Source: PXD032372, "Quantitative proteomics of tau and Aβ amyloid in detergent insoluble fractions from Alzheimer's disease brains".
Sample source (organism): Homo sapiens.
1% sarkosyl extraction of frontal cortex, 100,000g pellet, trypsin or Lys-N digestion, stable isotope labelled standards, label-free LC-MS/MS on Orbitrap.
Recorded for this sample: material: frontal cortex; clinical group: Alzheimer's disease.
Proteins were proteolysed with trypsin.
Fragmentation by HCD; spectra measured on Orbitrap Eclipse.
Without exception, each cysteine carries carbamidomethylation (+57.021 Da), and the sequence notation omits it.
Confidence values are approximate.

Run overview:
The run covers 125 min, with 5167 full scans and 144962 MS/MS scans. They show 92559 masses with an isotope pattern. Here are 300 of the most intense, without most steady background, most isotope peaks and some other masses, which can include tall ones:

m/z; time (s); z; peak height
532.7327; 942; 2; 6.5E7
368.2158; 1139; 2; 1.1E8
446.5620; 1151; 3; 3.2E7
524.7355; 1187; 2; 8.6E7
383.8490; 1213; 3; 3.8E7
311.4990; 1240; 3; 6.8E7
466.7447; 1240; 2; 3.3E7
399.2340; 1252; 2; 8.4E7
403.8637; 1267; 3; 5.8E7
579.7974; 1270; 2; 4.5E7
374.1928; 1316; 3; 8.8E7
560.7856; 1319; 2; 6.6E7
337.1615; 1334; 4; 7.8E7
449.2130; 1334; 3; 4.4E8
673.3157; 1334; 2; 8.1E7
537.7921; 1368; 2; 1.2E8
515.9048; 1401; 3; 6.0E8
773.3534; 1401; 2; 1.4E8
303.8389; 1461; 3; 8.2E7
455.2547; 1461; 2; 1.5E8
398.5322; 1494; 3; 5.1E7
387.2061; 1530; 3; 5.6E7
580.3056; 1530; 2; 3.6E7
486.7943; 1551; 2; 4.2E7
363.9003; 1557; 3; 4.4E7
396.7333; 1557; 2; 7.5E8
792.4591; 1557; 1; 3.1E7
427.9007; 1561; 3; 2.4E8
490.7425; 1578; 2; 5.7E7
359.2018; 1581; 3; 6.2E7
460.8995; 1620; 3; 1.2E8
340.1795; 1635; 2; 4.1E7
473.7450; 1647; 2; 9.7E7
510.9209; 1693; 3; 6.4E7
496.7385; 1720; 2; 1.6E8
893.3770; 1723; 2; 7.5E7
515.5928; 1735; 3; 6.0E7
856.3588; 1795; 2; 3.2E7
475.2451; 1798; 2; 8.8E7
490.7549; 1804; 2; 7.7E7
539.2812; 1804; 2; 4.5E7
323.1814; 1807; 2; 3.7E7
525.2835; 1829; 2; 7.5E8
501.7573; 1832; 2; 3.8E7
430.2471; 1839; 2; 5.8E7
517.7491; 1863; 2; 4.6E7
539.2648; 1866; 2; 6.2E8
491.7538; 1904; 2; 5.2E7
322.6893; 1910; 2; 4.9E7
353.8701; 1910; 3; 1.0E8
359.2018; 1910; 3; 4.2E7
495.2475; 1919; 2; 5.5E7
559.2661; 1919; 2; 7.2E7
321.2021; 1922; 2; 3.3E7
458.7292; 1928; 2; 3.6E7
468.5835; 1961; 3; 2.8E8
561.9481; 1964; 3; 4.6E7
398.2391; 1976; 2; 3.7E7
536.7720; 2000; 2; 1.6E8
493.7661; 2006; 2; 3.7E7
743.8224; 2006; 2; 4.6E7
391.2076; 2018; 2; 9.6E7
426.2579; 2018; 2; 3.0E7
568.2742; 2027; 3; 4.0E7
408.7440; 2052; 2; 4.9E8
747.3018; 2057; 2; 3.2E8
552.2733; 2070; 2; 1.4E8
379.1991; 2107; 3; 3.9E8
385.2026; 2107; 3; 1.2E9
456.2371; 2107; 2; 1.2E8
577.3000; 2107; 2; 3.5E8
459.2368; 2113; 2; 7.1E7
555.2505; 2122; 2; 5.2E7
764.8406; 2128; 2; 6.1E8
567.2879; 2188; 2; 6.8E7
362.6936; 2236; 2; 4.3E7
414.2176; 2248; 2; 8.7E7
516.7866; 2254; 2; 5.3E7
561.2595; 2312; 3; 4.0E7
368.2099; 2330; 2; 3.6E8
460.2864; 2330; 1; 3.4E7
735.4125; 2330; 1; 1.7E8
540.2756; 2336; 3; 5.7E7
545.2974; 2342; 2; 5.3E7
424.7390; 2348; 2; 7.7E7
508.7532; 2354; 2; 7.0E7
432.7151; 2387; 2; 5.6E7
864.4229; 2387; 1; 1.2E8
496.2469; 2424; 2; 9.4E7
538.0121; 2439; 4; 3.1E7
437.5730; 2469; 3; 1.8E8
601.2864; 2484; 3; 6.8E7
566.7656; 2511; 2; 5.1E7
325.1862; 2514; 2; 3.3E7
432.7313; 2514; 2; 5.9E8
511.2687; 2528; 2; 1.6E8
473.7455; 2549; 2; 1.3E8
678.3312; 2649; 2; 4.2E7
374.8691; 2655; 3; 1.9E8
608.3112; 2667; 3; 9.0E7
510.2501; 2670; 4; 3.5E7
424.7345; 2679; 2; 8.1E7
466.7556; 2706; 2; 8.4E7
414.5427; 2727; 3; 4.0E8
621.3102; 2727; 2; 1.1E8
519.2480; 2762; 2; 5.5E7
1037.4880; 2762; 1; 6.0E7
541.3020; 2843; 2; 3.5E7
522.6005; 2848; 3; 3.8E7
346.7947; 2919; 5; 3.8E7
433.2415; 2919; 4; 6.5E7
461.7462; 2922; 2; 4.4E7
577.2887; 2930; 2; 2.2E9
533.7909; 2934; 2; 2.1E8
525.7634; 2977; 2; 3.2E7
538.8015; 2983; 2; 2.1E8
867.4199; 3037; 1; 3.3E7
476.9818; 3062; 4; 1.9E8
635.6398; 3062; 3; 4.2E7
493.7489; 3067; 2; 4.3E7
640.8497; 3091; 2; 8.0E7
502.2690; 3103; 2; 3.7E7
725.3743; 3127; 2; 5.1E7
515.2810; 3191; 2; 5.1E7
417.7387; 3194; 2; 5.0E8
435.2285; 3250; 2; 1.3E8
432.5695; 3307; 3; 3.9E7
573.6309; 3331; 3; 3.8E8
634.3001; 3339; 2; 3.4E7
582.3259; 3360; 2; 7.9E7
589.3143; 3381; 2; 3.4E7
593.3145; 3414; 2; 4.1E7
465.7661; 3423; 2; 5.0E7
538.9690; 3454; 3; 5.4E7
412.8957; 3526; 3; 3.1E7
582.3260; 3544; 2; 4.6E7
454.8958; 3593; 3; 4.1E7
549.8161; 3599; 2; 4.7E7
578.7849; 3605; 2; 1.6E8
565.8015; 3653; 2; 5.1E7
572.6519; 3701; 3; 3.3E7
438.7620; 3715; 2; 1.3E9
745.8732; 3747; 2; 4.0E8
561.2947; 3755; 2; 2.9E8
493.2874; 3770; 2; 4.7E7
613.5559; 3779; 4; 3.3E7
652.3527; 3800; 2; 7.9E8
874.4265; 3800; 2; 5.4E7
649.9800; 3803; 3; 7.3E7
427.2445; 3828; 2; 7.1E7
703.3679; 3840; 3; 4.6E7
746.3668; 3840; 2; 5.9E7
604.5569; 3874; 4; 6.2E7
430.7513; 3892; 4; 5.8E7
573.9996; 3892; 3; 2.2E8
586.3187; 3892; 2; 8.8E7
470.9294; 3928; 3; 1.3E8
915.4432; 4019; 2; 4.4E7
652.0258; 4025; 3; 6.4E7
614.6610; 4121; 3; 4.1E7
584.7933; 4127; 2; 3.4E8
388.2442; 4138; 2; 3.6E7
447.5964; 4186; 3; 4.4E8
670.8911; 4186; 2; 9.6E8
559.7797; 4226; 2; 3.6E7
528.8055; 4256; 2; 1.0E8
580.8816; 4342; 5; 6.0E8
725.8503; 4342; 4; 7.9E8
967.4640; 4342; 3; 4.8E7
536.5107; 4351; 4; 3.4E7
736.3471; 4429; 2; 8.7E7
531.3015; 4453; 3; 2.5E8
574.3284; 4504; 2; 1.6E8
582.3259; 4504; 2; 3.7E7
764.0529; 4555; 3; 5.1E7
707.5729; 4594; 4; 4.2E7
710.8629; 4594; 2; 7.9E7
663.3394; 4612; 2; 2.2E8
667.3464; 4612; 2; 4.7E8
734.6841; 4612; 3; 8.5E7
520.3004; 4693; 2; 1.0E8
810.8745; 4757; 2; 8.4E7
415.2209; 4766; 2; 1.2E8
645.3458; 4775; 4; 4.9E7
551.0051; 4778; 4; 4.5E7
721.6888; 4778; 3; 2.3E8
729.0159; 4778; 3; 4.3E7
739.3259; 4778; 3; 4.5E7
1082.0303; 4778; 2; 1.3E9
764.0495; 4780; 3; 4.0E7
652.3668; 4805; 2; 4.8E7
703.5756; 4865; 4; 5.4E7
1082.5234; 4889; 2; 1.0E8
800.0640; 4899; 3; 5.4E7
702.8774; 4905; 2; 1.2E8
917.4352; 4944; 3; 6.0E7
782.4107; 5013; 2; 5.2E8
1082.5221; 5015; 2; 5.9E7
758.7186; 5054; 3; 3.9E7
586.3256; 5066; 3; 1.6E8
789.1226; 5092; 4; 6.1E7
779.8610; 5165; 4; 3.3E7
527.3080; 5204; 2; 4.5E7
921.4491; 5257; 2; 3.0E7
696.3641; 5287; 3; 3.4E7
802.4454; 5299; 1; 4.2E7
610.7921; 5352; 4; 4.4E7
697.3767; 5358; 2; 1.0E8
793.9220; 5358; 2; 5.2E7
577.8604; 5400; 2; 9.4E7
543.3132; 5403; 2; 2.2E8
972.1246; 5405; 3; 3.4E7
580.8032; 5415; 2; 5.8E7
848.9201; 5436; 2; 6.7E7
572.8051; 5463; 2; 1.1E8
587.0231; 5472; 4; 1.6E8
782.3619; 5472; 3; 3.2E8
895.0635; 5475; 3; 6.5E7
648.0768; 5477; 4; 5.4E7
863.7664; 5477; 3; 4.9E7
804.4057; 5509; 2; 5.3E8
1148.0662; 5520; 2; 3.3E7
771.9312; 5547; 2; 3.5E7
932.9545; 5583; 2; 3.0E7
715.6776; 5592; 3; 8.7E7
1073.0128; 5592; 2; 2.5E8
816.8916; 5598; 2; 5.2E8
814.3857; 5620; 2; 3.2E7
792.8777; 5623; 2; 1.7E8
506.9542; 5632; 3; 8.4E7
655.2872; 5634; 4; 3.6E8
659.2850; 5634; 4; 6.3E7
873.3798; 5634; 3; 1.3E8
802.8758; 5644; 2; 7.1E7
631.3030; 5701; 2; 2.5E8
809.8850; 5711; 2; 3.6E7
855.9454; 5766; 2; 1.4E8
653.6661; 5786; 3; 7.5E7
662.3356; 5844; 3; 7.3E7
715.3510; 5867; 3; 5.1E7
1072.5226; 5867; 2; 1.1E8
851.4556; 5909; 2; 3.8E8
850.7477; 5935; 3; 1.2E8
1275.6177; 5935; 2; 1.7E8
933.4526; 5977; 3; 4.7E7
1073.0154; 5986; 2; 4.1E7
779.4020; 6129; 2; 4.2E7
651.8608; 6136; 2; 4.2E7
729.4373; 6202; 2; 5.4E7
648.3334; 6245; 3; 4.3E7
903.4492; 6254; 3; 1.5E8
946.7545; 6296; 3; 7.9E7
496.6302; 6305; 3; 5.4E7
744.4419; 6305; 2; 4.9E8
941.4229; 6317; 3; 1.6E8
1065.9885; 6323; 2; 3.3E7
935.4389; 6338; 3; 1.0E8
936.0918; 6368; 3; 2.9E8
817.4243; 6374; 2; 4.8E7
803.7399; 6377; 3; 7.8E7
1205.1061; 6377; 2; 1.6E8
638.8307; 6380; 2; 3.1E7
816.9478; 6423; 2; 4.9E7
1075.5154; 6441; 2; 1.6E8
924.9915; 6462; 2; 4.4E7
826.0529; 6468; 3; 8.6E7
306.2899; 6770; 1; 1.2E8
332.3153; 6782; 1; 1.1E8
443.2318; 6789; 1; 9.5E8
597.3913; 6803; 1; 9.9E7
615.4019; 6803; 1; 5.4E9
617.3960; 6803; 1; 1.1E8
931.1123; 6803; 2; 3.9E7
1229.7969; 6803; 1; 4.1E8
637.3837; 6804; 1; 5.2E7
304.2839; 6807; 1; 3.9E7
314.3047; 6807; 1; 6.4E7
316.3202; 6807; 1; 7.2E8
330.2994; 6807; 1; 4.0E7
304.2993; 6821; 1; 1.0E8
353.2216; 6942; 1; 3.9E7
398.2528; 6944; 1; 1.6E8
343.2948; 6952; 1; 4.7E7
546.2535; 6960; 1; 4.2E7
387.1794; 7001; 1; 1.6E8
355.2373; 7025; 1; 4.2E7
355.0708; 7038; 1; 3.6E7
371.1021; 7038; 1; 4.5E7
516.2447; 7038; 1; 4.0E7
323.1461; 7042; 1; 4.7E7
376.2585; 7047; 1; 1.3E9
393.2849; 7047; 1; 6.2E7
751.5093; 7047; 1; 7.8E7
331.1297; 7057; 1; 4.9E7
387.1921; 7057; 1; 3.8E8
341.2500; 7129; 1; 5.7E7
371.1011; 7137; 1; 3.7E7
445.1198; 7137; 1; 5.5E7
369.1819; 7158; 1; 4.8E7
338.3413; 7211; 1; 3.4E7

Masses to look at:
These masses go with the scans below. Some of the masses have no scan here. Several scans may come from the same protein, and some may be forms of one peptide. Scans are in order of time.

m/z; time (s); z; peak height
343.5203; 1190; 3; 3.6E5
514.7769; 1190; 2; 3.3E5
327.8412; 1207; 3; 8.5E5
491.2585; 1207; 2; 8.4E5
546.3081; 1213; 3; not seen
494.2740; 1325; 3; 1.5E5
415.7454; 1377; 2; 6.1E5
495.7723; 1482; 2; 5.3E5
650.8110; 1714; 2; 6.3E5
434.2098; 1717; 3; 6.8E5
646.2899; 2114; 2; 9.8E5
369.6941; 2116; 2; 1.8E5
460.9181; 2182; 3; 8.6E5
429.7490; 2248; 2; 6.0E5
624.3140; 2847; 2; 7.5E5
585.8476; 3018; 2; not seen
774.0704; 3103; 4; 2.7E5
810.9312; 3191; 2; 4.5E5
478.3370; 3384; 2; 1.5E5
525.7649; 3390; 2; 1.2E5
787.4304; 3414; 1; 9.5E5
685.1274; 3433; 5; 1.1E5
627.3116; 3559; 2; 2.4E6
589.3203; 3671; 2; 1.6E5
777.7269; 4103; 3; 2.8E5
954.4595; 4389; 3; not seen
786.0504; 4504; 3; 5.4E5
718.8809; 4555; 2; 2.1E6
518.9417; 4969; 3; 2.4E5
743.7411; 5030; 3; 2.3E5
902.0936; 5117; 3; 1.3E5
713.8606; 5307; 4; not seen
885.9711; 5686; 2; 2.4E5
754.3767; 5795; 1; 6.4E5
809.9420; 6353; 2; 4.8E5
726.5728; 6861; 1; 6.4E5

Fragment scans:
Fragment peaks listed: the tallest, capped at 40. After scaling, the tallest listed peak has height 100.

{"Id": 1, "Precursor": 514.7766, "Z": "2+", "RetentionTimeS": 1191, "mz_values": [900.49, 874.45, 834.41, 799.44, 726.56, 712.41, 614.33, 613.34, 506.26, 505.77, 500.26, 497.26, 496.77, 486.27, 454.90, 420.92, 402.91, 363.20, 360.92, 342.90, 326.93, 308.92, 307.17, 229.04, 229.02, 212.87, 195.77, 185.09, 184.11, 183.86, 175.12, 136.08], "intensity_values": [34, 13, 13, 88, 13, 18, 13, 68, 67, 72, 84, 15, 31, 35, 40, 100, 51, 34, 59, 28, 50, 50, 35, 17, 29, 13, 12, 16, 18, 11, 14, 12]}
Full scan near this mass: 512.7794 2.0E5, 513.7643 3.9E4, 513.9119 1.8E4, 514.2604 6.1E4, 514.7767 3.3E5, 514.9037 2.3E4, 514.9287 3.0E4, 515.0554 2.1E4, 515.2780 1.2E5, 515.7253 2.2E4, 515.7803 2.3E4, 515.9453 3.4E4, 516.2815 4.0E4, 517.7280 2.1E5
ID: QTSVLHTSR - 99%
Explained peaks:
* 175.12 = y1
* 363.20 = y3
* 500.26 = y4
* 613.34 = y5
* 307.17 = y5²⁺
* 712.41 = y6
* 799.44 = y7
* 900.49 = y8
* 505.77 = parent-H2O²⁺
* 506.26 = parent-NH3²⁺

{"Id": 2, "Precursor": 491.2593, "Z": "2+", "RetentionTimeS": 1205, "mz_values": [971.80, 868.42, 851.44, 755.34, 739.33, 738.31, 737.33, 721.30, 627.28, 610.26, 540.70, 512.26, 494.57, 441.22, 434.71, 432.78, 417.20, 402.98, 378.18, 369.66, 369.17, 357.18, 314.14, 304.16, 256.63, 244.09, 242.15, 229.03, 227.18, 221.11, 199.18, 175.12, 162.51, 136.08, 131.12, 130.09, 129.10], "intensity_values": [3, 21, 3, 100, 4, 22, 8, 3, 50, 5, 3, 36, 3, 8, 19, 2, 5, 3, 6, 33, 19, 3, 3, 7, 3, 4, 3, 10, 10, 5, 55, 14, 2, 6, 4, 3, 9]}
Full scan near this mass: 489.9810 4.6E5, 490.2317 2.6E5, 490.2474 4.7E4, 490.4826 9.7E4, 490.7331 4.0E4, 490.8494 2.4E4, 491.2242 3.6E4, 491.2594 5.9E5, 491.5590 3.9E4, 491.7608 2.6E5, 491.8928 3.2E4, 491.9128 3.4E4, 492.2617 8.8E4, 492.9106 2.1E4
ID: LLQDAHER - 99%
Explained peaks:
* 175.12 = y1
* 304.16 = y2
* 441.22 = y3
* 512.26 = y4
* 256.63 = y4²⁺
* 627.28 = y5
* 314.14 = y5²⁺
* 755.34 = y6
* 378.18 = y6²⁺
* 868.42 = y7
* 434.71 = y7²⁺
* 227.18 = b2
* 610.26 = y5-NH3
* 737.33 = y6-H2O
* 738.31 = y6-NH3
* 369.17 = y6-H2O²⁺
* 369.66 = y6-NH3²⁺
* 199.18 = a2
* 242.15 = int LQ
* 244.09 = int QD
* 357.18 = int LQD

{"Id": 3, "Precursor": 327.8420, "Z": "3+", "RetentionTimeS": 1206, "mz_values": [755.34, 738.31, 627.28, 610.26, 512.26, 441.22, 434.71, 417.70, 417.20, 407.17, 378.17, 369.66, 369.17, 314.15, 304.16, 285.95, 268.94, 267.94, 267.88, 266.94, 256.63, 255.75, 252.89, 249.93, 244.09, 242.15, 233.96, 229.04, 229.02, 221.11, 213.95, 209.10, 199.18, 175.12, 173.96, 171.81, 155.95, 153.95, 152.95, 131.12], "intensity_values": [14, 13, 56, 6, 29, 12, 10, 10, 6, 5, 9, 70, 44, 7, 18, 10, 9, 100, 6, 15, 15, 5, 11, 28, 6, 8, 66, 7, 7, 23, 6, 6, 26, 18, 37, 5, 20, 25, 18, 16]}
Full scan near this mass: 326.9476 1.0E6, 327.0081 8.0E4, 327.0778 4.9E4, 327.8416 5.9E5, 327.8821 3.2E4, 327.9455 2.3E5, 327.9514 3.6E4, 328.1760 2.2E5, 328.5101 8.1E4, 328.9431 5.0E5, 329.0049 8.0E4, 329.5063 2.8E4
Same neutral mass as scan 2, at another charge and at about the same time. The peaks in common include that scan's y3, y4, y4²⁺, y5, y5²⁺, y6, y6²⁺ and y7²⁺.
ID: LLQDAHER - 99%
Explained peaks:
* 175.12 = y1
* 304.16 = y2
* 441.22 = y3
* 221.11 = y3²⁺
* 512.26 = y4
* 256.63 = y4²⁺
* 627.28 = y5
* 314.15 = y5²⁺
* 755.34 = y6
* 378.17 = y6²⁺
* 434.71 = y7²⁺
* 610.26 = y5-NH3
* 738.31 = y6-NH3
* 369.17 = y6-H2O²⁺
* 369.66 = y6-NH3²⁺
* 199.18 = a2
* 209.10 = int AH
* 242.15 = int LQ
* 244.09 = int QD

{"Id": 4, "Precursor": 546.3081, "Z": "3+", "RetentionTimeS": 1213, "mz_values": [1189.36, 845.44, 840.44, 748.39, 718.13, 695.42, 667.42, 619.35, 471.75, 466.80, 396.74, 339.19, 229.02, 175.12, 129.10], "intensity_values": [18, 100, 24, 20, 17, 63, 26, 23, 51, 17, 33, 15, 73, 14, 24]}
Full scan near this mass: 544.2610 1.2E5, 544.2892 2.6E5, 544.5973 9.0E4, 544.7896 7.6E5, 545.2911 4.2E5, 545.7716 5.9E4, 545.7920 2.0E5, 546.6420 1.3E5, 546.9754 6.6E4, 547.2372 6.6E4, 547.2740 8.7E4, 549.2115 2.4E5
ID: KRPLEAPPEAGSTKR - 90%
Explained peaks:
* 175.12 = y1
* 619.35 = y6
* 748.39 = y7
* 845.44 = y8
* 471.75 = y9²⁺
* 695.42 = b6
* 396.74 = b7²⁺
* 667.42 = a6

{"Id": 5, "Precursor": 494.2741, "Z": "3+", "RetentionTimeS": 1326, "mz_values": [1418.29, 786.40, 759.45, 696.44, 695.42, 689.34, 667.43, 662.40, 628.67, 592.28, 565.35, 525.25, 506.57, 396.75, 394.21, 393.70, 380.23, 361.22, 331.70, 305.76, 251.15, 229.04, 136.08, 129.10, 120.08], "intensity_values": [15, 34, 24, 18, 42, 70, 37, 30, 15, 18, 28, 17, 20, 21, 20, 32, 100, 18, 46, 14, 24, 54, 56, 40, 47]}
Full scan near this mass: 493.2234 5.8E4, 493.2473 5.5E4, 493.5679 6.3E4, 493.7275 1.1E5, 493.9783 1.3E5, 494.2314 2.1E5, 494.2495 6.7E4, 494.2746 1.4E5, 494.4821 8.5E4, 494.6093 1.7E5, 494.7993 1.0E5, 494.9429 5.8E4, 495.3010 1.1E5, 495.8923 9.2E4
Against scan 4, the neutral mass is about 156.10 Da lighter. Recurring here: scan 4's b6 and b7²⁺. Moved by the same mass, divided by the ion's charge: that scan's y8 to 689.34 (y7 here), y9²⁺ to 393.70 (y8²⁺ here).
ID: KRPLEAPPEAGSTK - 60%
Explained peaks:
* 689.34 = y7
* 786.40 = y8
* 393.70 = y8²⁺
* 695.42 = b6
* 396.75 = b7²⁺
* 129.10 = y1-H2O
* 667.43 = a6

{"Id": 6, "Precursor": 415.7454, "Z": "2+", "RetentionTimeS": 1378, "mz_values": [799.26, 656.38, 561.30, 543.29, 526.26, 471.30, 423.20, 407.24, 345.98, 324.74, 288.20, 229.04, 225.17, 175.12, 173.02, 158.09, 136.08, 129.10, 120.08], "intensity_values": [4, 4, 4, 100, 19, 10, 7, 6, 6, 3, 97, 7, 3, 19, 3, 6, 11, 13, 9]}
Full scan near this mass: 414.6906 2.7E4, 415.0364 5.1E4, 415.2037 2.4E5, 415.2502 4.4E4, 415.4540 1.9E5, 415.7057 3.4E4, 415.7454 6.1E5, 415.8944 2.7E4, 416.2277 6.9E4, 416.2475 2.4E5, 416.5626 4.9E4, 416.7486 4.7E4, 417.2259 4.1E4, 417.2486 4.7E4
ID: RLSADIR - 85%
Explained peaks:
* 175.12 = y1
* 288.20 = y2
* 561.30 = y5
* 543.29 = b5
* 656.38 = b6
* 158.09 = y1-NH3
* 526.26 = b5-NH3
* 407.24 = parent-NH3²⁺

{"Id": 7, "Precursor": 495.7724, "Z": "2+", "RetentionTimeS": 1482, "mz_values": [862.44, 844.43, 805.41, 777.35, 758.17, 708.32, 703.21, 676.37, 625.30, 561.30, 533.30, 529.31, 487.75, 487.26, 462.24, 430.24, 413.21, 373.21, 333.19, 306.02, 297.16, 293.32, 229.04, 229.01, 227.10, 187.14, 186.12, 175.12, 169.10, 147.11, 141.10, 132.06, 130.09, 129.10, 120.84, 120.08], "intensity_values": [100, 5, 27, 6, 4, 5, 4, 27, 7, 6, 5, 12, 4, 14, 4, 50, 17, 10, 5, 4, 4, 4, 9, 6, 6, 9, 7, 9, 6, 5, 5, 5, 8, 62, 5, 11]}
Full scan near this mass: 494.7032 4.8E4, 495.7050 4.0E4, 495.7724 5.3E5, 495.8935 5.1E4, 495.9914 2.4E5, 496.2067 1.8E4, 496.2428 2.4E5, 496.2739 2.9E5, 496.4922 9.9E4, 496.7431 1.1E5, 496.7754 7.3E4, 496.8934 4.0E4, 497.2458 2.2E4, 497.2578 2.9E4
ID: KGEFVPGTR - 99%
Explained peaks:
* 175.12 = y1
* 333.19 = y3
* 430.24 = y4
* 529.31 = y5
* 676.37 = y6
* 805.41 = y7
* 862.44 = y8
* 186.12 = b2
* 462.24 = b4
* 561.30 = b5
* 413.21 = y4-NH3
* 844.43 = y8-H2O
* 169.10 = b2-NH3
* 297.16 = b3-H2O
* 533.30 = a5
* 487.26 = parent-NH3²⁺
* 120.08 = F immonium

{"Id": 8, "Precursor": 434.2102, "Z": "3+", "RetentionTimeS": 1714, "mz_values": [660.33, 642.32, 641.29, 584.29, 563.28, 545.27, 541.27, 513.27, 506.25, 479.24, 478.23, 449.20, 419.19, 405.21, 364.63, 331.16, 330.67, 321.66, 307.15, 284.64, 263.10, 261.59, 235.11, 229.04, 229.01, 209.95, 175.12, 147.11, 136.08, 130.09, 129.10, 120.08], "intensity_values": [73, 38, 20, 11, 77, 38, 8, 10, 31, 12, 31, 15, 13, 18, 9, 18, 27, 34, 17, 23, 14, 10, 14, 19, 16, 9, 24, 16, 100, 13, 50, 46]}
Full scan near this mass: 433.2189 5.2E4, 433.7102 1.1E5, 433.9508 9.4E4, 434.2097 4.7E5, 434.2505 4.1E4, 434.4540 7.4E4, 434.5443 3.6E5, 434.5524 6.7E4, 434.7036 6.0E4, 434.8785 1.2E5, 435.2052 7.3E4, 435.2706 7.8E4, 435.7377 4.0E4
ID: SKDFYPGTTER - 99%
Explained peaks:
* 175.12 = y1
* 405.21 = y3
* 506.25 = y4
* 563.28 = y5
* 660.33 = y6
* 330.67 = y6²⁺
* 331.16 = b3
* 478.23 = b4
* 641.29 = b5
* 545.27 = y5-H2O
* 642.32 = y6-H2O
* 321.66 = y6-H2O²⁺
* 235.11 = int DF-CO
* 263.10 = int DF
* 419.19 = int YPGT
* 120.08 = F immonium
* 136.08 = Y immonium

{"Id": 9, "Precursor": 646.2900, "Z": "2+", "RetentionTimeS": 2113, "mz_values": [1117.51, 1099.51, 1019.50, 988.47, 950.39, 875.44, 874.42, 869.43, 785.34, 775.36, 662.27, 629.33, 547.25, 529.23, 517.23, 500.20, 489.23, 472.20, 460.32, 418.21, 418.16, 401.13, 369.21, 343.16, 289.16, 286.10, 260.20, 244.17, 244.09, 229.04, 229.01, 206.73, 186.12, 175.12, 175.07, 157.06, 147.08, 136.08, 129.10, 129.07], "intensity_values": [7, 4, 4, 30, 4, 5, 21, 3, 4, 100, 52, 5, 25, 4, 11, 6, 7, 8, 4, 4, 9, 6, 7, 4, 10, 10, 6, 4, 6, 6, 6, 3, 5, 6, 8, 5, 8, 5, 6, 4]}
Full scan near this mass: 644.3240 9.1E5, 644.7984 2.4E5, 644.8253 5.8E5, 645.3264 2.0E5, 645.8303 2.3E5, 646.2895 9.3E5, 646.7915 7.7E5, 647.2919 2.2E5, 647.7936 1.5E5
ID: SSENVLDEEGGR - 99%
Explained peaks:
* 175.12 = y1
* 289.16 = y3
* 547.25 = y5
* 662.27 = y6
* 775.36 = y7
* 874.42 = y8
* 988.47 = y9
* 1117.51 = y10
* 175.07 = b2
* 418.16 = b4
* 517.23 = b5
* 529.23 = y5-H2O
* 157.06 = b2-H2O
* 286.10 = b3-H2O
* 401.13 = b4-NH3
* 500.20 = b5-NH3
* 147.08 = a2
* 489.23 = a5
* 244.09 = int EN

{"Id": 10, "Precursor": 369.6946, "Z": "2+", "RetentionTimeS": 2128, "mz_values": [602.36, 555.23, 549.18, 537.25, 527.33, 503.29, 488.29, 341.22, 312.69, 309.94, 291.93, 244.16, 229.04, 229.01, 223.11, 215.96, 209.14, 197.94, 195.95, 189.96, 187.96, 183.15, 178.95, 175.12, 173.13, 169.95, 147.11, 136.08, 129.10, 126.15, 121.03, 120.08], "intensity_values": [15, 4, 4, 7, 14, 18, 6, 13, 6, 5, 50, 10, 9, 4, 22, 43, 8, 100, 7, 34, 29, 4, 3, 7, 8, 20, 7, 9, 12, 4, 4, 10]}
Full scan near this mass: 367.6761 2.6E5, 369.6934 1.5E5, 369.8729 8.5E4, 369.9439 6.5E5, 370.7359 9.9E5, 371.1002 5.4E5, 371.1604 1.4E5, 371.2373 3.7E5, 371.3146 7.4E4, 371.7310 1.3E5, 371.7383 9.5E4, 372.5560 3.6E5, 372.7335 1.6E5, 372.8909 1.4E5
ID: no reliable match

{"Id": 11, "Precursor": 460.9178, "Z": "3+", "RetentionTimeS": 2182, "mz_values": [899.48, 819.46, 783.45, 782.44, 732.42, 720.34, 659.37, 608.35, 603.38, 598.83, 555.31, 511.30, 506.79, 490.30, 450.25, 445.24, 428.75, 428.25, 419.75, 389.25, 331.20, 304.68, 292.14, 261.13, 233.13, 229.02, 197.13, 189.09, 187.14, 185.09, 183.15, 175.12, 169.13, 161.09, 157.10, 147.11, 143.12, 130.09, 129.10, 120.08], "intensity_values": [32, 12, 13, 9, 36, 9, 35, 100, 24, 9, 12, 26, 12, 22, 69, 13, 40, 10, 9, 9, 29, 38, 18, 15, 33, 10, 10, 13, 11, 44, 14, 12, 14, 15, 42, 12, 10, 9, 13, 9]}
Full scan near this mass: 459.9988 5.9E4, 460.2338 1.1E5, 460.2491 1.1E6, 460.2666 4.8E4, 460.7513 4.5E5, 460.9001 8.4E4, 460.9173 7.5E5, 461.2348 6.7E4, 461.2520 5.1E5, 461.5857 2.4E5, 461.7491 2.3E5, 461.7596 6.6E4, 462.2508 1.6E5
ID: SPSPLPGHPPAPAR - 99%
Explained peaks:
* 175.12 = y1
* 511.30 = y5
* 608.35 = y6
* 304.68 = y6²⁺
* 899.48 = y9
* 450.25 = y9²⁺
* 506.79 = y10²⁺
* 555.31 = y11²⁺
* 598.83 = y12²⁺
* 185.09 = b2
* 157.10 = a2
* 292.14 = int PGH

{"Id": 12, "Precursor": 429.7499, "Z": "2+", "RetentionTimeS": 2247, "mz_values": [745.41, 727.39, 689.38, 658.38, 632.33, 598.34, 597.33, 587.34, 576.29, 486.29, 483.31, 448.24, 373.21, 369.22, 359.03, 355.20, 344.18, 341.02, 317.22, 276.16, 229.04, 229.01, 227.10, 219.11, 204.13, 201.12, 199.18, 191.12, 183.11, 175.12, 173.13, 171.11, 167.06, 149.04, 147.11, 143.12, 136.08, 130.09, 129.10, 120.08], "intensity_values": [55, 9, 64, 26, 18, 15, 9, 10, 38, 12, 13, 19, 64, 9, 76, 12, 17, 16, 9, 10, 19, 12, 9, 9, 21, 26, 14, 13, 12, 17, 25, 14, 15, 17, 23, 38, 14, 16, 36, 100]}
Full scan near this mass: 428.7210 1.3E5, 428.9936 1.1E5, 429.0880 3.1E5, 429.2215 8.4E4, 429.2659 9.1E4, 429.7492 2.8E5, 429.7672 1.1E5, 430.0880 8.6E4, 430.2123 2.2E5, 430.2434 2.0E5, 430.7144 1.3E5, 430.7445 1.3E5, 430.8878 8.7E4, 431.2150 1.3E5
ID: LSATLPEK - 99%
Explained peaks:
* 147.11 = y1
* 276.16 = y2
* 587.34 = y5
* 658.38 = y6
* 745.41 = y7
* 201.12 = b2
* 373.21 = b4
* 486.29 = b5
* 129.10 = y1-H2O
* 130.09 = y1-NH3
* 727.39 = y7-H2O
* 183.11 = b2-H2O
* 355.20 = b4-H2O
* 173.13 = a2

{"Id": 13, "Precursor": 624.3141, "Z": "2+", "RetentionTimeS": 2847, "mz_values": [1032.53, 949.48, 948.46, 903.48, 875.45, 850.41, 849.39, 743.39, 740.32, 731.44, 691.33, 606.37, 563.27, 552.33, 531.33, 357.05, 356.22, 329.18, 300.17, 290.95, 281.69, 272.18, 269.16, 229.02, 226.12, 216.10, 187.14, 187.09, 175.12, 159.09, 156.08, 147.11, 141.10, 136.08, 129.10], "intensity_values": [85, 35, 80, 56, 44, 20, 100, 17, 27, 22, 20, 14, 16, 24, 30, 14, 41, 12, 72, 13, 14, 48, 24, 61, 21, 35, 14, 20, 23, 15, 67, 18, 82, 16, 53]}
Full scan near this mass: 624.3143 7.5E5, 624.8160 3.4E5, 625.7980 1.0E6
ID: SQEGDSISVIGR - 85%
Explained peaks:
* 175.12 = y1
* 531.33 = y5
* 731.44 = y7
* 903.48 = y9
* 1032.53 = y10
* 216.10 = b2

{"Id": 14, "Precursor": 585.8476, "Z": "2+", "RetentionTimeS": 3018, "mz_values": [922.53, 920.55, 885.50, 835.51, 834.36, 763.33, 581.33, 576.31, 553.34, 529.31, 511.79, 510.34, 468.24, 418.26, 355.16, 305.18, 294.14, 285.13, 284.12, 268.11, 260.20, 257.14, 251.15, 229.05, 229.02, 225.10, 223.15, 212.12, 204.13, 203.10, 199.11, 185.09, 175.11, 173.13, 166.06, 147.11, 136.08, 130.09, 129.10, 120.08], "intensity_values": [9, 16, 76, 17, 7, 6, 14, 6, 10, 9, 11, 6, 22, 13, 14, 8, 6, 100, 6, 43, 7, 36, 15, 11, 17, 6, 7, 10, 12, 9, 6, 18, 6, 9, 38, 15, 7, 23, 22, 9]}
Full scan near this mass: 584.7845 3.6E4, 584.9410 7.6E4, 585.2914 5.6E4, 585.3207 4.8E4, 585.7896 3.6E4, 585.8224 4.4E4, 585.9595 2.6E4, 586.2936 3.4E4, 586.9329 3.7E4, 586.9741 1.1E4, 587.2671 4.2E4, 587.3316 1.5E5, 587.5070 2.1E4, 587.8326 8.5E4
ID: LHSLYTPVIK - 90%
Explained peaks:
* 147.11 = y1
* 260.20 = y2
* 920.55 = y8
* 529.31 = y9²⁺
* 251.15 = b2
* 129.10 = y1-H2O
* 130.09 = y1-NH3
* 223.15 = a2
* 136.08 = Y immonium

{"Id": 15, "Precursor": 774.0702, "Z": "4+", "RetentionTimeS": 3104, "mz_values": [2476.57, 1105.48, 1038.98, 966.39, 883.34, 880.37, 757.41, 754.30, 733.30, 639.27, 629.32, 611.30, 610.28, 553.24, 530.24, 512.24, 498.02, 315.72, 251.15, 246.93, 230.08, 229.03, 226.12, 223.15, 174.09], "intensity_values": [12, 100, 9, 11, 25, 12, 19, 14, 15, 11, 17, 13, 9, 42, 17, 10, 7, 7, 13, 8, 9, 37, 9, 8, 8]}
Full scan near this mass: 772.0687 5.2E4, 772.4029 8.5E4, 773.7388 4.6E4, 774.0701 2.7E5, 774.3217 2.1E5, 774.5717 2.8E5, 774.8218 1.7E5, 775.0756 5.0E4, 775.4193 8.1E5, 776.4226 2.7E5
ID: HLGSEDDETNDEESSTEIPQFSSCSHR - 90%
Explained peaks:
* 733.30 = y6
* 880.37 = y7
* 1105.48 = y9
* 553.24 = y9²⁺
* 251.15 = b2
* 639.27 = b6
* 754.30 = b7
* 883.34 = b8
* 966.39 = b9-H2O
* 223.15 = a2
* 226.12 = int PQ
* 230.08 = int ND

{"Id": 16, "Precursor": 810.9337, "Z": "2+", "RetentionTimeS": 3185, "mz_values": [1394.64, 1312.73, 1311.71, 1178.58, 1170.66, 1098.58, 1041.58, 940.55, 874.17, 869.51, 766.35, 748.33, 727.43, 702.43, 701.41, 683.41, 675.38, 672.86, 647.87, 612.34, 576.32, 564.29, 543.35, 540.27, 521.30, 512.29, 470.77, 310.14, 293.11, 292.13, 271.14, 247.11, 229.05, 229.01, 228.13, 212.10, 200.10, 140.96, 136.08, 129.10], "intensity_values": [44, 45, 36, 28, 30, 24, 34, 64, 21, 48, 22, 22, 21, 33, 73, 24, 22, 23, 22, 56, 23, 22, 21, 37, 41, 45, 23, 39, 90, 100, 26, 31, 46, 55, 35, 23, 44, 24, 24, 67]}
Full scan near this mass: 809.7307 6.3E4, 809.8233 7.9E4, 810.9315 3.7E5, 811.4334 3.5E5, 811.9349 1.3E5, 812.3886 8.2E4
ID: KVTITGTPAATQAAQY - 90%
Explained peaks:
* 310.14 = y2
* 543.35 = b5
* 701.41 = b7
* 869.51 = b9
* 940.55 = b10
* 470.77 = b10²⁺
* 1041.58 = b11
* 521.30 = b11²⁺
* 1311.71 = b14
* 292.13 = y2-H2O
* 293.11 = y2-NH3
* 683.41 = b7-H2O
* 512.29 = b11-H2O²⁺
* 576.32 = b12-H2O²⁺
* 612.34 = b13-NH3²⁺
* 200.10 = int QA
* 271.14 = int QAA
* 540.27 = int PAATQA
* 136.08 = Y immonium
* 1312.73 = b14 iso1

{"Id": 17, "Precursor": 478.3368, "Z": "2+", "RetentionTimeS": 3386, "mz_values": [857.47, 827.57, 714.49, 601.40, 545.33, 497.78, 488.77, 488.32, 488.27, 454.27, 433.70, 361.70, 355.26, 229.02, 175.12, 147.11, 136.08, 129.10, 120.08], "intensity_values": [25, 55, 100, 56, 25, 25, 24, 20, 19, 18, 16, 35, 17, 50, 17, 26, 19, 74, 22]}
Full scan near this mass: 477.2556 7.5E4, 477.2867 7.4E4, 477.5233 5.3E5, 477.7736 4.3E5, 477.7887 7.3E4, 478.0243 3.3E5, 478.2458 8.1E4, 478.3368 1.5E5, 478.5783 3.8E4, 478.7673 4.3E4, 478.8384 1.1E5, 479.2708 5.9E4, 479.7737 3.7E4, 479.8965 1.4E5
ID: KLLIIISR - 99%
Explained peaks:
* 175.12 = y1
* 488.32 = y4
* 601.40 = y5
* 714.49 = y6
* 827.57 = y7

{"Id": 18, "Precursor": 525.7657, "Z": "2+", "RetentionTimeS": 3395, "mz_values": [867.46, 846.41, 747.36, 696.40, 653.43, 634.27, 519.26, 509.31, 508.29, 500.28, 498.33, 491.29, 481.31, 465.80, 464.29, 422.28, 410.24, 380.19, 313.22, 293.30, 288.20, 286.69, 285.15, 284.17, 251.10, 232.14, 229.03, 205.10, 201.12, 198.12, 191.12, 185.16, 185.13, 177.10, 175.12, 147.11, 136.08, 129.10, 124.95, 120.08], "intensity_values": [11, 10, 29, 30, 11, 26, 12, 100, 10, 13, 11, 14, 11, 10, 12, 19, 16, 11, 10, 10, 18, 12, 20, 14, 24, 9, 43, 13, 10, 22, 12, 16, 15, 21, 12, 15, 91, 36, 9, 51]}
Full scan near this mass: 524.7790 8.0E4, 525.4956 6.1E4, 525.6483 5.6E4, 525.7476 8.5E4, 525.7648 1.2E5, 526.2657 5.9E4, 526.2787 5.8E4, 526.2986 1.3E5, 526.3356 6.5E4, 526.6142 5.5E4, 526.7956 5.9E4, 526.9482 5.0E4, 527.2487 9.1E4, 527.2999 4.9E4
ID: GFVLDATDGR - 99%
Explained peaks:
* 175.12 = y1
* 232.14 = y2
* 519.26 = y5
* 634.27 = y6
* 747.36 = y7
* 205.10 = b2
* 177.10 = a2
* 120.08 = F immonium

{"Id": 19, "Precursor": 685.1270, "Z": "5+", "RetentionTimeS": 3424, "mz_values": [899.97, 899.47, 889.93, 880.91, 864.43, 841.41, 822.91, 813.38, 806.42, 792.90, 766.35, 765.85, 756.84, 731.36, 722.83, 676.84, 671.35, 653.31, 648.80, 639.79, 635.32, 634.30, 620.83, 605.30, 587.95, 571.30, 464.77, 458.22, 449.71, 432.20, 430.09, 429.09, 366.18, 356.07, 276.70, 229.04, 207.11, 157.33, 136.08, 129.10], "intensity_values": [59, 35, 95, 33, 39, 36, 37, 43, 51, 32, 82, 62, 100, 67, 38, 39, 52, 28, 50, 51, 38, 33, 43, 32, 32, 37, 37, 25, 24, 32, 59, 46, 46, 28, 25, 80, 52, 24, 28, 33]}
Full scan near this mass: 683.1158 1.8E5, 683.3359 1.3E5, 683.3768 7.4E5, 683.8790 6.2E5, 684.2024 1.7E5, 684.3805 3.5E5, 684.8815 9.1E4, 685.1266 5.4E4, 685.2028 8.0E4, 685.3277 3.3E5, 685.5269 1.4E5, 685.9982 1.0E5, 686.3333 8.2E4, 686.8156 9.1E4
ID: SFSSGLHHSLSSSESLPGSPTHSLSPSPTTPCR - 60%
Explained peaks:
* 432.20 = y3
* 634.30 = y5
* 731.36 = y6
* 366.18 = y6²⁺
* 458.22 = y8²⁺
* 841.41 = y16²⁺
* 889.93 = y17²⁺
* 765.85 = b15²⁺
* 449.71 = y8-NH3²⁺
* 880.91 = y17-H2O²⁺
* 605.30 = b12-H2O²⁺
* 648.80 = b13-H2O²⁺
* 756.84 = b15-H2O²⁺
* 813.38 = b16-H2O²⁺
* 207.11 = a2
* 766.35 = b15²⁺ iso1

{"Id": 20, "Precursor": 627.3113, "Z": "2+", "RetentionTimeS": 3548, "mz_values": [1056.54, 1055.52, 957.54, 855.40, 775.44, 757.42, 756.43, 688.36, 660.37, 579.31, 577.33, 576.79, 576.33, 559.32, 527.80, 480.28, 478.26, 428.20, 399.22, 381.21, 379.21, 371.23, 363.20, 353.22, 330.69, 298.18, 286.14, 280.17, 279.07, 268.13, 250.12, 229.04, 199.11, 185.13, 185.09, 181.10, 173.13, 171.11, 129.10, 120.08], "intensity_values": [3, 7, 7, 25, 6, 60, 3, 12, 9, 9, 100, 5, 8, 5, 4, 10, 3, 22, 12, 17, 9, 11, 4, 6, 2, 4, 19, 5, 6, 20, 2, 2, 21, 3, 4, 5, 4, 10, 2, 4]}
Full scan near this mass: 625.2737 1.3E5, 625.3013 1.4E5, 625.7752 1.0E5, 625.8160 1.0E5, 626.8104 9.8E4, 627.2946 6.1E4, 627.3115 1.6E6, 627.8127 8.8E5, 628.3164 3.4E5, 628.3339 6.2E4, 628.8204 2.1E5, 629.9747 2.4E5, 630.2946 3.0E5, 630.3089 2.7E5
ID: PTNYSNPVYAK - 75%
Explained peaks:
* 381.21 = y3
* 480.28 = y4
* 577.33 = y5
* 1055.52 = y9
* 199.11 = b2
* 129.10 = y1-H2O
* 363.20 = y3-H2O
* 181.10 = b2-H2O
* 855.40 = b8-H2O
* 171.11 = a2

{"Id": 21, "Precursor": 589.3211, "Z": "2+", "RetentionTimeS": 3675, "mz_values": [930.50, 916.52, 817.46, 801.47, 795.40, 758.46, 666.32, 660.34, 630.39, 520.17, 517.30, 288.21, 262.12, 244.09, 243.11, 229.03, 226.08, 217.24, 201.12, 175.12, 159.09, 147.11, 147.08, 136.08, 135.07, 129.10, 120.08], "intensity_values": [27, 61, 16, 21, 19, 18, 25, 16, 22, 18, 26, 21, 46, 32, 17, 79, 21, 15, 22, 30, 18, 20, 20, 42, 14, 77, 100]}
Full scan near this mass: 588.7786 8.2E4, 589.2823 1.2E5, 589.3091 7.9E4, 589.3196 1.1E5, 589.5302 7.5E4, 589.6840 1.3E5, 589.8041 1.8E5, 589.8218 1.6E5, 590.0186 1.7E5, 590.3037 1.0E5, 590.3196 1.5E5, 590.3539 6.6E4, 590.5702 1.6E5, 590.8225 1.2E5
ID: FNASQLITQR - 90%
Explained peaks:
* 175.12 = y1
* 630.39 = y5
* 758.46 = y6
* 916.52 = y8
* 262.12 = b2
* 120.08 = F immonium

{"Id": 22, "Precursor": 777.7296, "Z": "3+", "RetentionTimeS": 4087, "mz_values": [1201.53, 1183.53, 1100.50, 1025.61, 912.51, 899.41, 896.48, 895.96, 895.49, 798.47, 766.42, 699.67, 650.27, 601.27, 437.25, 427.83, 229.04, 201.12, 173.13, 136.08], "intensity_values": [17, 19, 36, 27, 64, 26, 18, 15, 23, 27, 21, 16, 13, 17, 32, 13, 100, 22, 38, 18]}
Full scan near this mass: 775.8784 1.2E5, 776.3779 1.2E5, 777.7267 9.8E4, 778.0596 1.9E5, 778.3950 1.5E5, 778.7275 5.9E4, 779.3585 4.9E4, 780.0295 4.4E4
ID: unidentified

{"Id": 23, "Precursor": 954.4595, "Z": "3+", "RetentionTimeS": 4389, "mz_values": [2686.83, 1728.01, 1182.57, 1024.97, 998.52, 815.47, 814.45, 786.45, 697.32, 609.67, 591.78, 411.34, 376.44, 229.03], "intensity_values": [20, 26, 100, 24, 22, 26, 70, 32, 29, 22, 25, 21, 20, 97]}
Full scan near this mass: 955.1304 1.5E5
ID: RWSLASLPSSGYGTNTPSSTLSSSSSSR picked at isotope +1 - 50% or RWSLASLPSSGYGTN[+0.9840]TPSSTLSSSSSSR - 10%
The 1 Da shift has two readings: isotope or deamidation.
Explained peaks, assuming the first:
* 697.32 = y7
* 1182.57 = y12
* 591.78 = y12²⁺
* 814.45 = b7

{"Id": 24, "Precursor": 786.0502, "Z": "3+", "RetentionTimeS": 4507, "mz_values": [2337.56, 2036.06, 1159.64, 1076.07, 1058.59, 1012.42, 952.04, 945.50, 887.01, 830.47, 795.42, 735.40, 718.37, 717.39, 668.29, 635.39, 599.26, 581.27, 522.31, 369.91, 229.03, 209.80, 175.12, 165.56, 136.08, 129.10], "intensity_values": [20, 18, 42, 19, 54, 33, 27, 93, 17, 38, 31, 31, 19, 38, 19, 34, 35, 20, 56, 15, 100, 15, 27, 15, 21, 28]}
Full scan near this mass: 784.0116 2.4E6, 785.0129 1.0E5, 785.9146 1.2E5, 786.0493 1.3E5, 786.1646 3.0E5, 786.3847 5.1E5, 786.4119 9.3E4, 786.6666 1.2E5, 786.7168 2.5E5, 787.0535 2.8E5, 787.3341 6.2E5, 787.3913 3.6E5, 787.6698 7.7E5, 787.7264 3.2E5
ID: HQSLDSQSENATIDLNSVLER - 90%
Explained peaks:
* 175.12 = y1
* 717.39 = y6
* 830.47 = y7
* 945.50 = y8
* 1058.59 = y9
* 1159.64 = y10
* 581.27 = b5
* 668.29 = b6
* 1012.42 = b9
* 599.26 = b11²⁺

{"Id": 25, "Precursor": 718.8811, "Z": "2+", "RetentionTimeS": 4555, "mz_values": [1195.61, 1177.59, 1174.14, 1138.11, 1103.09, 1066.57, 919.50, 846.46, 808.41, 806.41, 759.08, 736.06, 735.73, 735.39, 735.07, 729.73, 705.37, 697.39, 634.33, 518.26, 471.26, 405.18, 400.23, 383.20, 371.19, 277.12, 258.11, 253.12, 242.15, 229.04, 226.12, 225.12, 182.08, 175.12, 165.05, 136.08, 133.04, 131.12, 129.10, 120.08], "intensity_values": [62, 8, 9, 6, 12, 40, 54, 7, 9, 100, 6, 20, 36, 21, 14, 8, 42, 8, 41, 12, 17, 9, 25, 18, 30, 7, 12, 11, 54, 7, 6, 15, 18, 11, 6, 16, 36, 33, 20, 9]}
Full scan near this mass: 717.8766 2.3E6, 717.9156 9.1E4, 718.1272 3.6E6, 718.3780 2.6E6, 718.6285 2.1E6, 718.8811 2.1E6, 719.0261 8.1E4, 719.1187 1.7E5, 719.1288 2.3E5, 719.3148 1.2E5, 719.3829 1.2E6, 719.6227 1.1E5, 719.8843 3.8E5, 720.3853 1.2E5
ID: LQEFLTAYAPGAR - 99%
Explained peaks:
* 175.12 = y1
* 400.23 = y4
* 471.26 = y5
* 634.33 = y6
* 705.37 = y7
* 806.41 = y8
* 919.50 = y9
* 1066.57 = y10
* 1195.61 = y11
* 242.15 = b2
* 371.19 = b3
* 518.26 = b4
* 383.20 = y4-NH3
* 1177.59 = y11-H2O
* 225.12 = b2-NH3
* 226.12 = int APG
* 258.11 = int QE
* 277.12 = int EF
* 405.18 = int QEF
* 120.08 = F immonium
* 136.08 = Y immonium

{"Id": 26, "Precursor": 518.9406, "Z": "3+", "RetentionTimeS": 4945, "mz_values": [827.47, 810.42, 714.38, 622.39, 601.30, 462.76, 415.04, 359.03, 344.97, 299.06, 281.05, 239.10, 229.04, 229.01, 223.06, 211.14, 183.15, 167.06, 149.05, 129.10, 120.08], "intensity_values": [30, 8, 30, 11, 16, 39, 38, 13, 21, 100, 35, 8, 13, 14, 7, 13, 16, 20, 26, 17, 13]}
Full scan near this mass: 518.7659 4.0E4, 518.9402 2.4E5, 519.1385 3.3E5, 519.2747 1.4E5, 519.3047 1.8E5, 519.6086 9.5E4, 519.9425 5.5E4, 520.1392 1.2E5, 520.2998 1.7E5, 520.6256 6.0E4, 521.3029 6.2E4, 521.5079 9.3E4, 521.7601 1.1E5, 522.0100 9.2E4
ID: KKEDNVLVESHEK - 55%
Explained peaks:
* 129.10 = b2²⁺
* 714.38 = b6
* 827.47 = b7

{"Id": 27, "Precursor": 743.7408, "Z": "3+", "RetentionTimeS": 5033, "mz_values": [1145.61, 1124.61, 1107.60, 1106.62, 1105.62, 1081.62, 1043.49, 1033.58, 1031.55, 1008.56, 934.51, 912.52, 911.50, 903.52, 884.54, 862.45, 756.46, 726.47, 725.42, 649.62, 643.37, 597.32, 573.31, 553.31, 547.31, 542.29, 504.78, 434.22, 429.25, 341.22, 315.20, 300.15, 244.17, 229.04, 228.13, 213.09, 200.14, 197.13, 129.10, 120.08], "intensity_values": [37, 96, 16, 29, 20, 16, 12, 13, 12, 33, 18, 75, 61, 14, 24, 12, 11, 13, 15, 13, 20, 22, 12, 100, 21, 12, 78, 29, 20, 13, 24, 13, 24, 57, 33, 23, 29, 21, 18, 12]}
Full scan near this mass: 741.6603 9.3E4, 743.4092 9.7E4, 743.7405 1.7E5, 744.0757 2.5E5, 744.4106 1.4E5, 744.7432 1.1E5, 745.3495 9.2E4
ID: RPVFILGEPDPPPAATPVMPK - 90%
Explained peaks:
* 244.17 = y2
* 911.50 = y9
* 1008.56 = y10
* 504.78 = y10²⁺
* 553.31 = y11²⁺
* 726.47 = b6
* 1124.61 = b10
* 129.10 = y1-H2O
* 197.13 = int PV
* 213.09 = int PD
* 300.15 = int LGE
* 120.08 = F immonium

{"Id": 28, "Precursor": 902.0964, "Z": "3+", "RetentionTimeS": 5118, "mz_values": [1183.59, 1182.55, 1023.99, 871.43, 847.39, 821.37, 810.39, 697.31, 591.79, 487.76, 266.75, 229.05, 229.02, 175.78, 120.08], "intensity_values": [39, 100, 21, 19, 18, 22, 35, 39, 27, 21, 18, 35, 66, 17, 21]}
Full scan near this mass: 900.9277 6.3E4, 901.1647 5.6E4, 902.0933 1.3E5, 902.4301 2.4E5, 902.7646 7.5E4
ID: WSLASLPSSGYGTNTPSSTLSSSSSSR - 60%
Explained peaks:
* 697.31 = y7
* 810.39 = y8
* 1182.55 = y12
* 591.79 = y12²⁺

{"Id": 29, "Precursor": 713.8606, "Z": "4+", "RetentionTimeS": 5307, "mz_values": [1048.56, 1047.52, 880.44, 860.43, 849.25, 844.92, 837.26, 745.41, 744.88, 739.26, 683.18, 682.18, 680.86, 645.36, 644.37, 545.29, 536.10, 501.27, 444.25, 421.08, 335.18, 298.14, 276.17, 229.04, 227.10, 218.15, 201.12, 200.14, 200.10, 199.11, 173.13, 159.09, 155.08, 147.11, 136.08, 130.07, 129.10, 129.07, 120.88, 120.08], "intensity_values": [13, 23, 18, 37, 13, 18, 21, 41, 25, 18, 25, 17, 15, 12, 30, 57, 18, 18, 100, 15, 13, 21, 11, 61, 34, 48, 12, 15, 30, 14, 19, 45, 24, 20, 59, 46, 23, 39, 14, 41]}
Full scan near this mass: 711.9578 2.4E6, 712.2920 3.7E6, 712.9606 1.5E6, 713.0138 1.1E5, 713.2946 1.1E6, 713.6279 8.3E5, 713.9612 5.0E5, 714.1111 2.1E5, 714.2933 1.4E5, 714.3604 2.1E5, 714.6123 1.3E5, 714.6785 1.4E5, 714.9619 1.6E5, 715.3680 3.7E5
ID: not identified

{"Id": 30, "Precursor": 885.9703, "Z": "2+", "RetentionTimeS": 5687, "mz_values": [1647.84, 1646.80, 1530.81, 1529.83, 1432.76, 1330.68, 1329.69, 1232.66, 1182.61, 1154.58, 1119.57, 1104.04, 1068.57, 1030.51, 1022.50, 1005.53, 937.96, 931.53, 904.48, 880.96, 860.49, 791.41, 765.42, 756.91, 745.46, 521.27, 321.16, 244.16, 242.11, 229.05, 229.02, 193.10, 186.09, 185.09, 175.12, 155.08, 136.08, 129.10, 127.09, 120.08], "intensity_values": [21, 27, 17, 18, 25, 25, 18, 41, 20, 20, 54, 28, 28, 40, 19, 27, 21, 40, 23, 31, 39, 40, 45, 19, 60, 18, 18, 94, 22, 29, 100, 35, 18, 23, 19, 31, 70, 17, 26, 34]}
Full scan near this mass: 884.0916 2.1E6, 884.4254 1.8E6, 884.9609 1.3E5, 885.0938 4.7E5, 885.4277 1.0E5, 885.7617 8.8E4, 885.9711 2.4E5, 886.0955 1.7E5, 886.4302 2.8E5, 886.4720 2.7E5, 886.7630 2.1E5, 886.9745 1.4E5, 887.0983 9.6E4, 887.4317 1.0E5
ID: GPSPSLLNTISLDTMPK - 99%
Explained peaks:
* 244.16 = y2
* 791.41 = y7
* 904.48 = y8
* 1005.53 = y9
* 1119.57 = y10
* 1232.66 = y11
* 1432.76 = y13
* 1529.83 = y14
* 765.42 = y14²⁺
* 155.08 = b2
* 242.11 = b3
* 129.10 = y1-H2O
* 756.91 = y14-NH3²⁺
* 321.16 = b4-H2O
* 521.27 = b6-H2O
* 127.09 = a2

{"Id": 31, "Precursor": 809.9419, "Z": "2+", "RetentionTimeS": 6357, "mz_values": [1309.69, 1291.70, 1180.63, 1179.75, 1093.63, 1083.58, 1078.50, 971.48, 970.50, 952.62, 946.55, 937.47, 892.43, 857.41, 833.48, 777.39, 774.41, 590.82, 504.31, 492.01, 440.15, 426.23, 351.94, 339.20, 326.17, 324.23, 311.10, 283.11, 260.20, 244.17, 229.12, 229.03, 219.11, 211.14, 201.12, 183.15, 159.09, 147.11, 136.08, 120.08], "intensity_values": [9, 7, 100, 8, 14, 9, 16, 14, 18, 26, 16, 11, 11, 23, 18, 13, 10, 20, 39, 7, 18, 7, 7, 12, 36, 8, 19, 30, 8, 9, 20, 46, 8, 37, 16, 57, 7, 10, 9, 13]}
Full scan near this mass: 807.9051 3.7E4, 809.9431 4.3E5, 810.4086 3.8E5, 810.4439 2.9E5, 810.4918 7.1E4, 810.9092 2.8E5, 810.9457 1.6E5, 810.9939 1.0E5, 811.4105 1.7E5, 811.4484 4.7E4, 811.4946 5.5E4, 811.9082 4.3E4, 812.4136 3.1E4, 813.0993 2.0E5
ID: DLPIPLITYDAYPK - 99%
Explained peaks:
* 147.11 = y1
* 244.17 = y2
* 857.41 = y7
* 970.50 = y8
* 1083.58 = y9
* 1180.63 = y10
* 590.82 = y10²⁺
* 229.12 = b2
* 326.17 = b3
* 201.12 = a2
* 324.23 = int LPI
* 136.08 = Y immonium

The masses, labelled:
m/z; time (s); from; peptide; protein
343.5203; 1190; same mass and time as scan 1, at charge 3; QTSVLHTSR; MAST3
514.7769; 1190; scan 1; QTSVLHTSR; MAST3
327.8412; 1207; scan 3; LLQDAHER; MAST3 (or a close relative)
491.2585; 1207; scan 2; LLQDAHER; MAST3 (or a close relative)
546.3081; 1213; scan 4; KRPLEAPPEAGSTKR; NOVA1
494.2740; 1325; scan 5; KRPLEAPPEAGSTK (uncertain); NOVA1, if the peptide is right
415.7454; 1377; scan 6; RLSADIR; MAST3
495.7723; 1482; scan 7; KGEFVPGTR; NOVA1
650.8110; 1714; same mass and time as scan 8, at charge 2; SKDFYPGTTER; NOVA1 (or a close relative)
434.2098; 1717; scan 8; SKDFYPGTTER; NOVA1 (or a close relative)
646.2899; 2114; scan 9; SSENVLDEEGGR; MAST3
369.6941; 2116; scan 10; unknown; -
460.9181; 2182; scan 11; SPSPLPGHPPAPAR; MAST3
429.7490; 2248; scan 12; LSATLPEK; ETNPPL
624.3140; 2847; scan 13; SQEGDSISVIGR; CPD
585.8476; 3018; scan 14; LHSLYTPVIK; PREX1
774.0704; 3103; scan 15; HLGSEDDETNDEESSTEIPQFSSCSHR; MAST3
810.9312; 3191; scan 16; KVTITGTPAATQAAQY; NOVA1
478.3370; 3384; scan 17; KLLIIISR; MAST3 (or a close relative)
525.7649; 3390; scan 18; GFVLDATDGR; CPD
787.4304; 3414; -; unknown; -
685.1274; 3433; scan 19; SFSSGLHHSLSSSESLPGSPTHSLSPSPTTPCR (uncertain); MAST3, if the peptide is right
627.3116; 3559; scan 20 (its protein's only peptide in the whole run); PTNYSNPVYAK (uncertain); LRP1B, if the peptide is right (rests on one peptide)
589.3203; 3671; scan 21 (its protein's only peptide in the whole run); FNASQLITQR; PHB2 (rests on one peptide)
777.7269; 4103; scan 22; unknown; -
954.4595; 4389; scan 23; RWSLASLPSSGYGTNTPSSTLSSSSSSR picked at isotope +1 (uncertain); MAST3, if the peptide is right
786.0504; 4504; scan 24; HQSLDSQSENATIDLNSVLER; TIAM2
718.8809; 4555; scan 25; LQEFLTAYAPGAR; MAST3
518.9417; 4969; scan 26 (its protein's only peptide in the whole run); KKEDNVLVESHEK (uncertain); PTH, if the peptide is right (rests on one peptide)
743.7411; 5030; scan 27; RPVFILGEPDPPPAATPVMPK; MAST3
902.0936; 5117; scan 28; WSLASLPSSGYGTNTPSSTLSSSSSSR (uncertain); MAST3, if the peptide is right
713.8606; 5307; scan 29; unknown; -
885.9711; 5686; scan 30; GPSPSLLNTISLDTMPK; MAST3
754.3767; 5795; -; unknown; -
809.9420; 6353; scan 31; DLPIPLITYDAYPK; CHN1
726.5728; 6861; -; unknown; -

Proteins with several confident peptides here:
- Scans 1, 2, 3, 6, 9, 11, 15, 17, 25, 27 and 30: 10 peptides of Microtubule-associated serine/threonine-protein kinase 3 (MAST3, O60307). These scans cover residues 134-145, 191-203, 249-256, 271-278, 677-703, 745-751, 772-788, 807-827, 1082-1090 and 1201-1214 of its 1309 residues. 2 of the peptides could also come from a close relative. Scans 19, 23 and 28 may belong here too.
- Scans 4, 7, 8 and 16: 4 peptides of RNA-binding protein Nova-1 (NOVA1, P51513). These scans cover residues 27-41, 88-98, 460-468 and 471-486 of its 507 residues. 1 of the peptides could also come from a close relative. Scan 5 may belong here too.
- Scans 13 and 18: 2 peptides of Carboxypeptidase D (CPD, O75976). These scans cover residues 614-625 and 798-807 of its 1380 residues.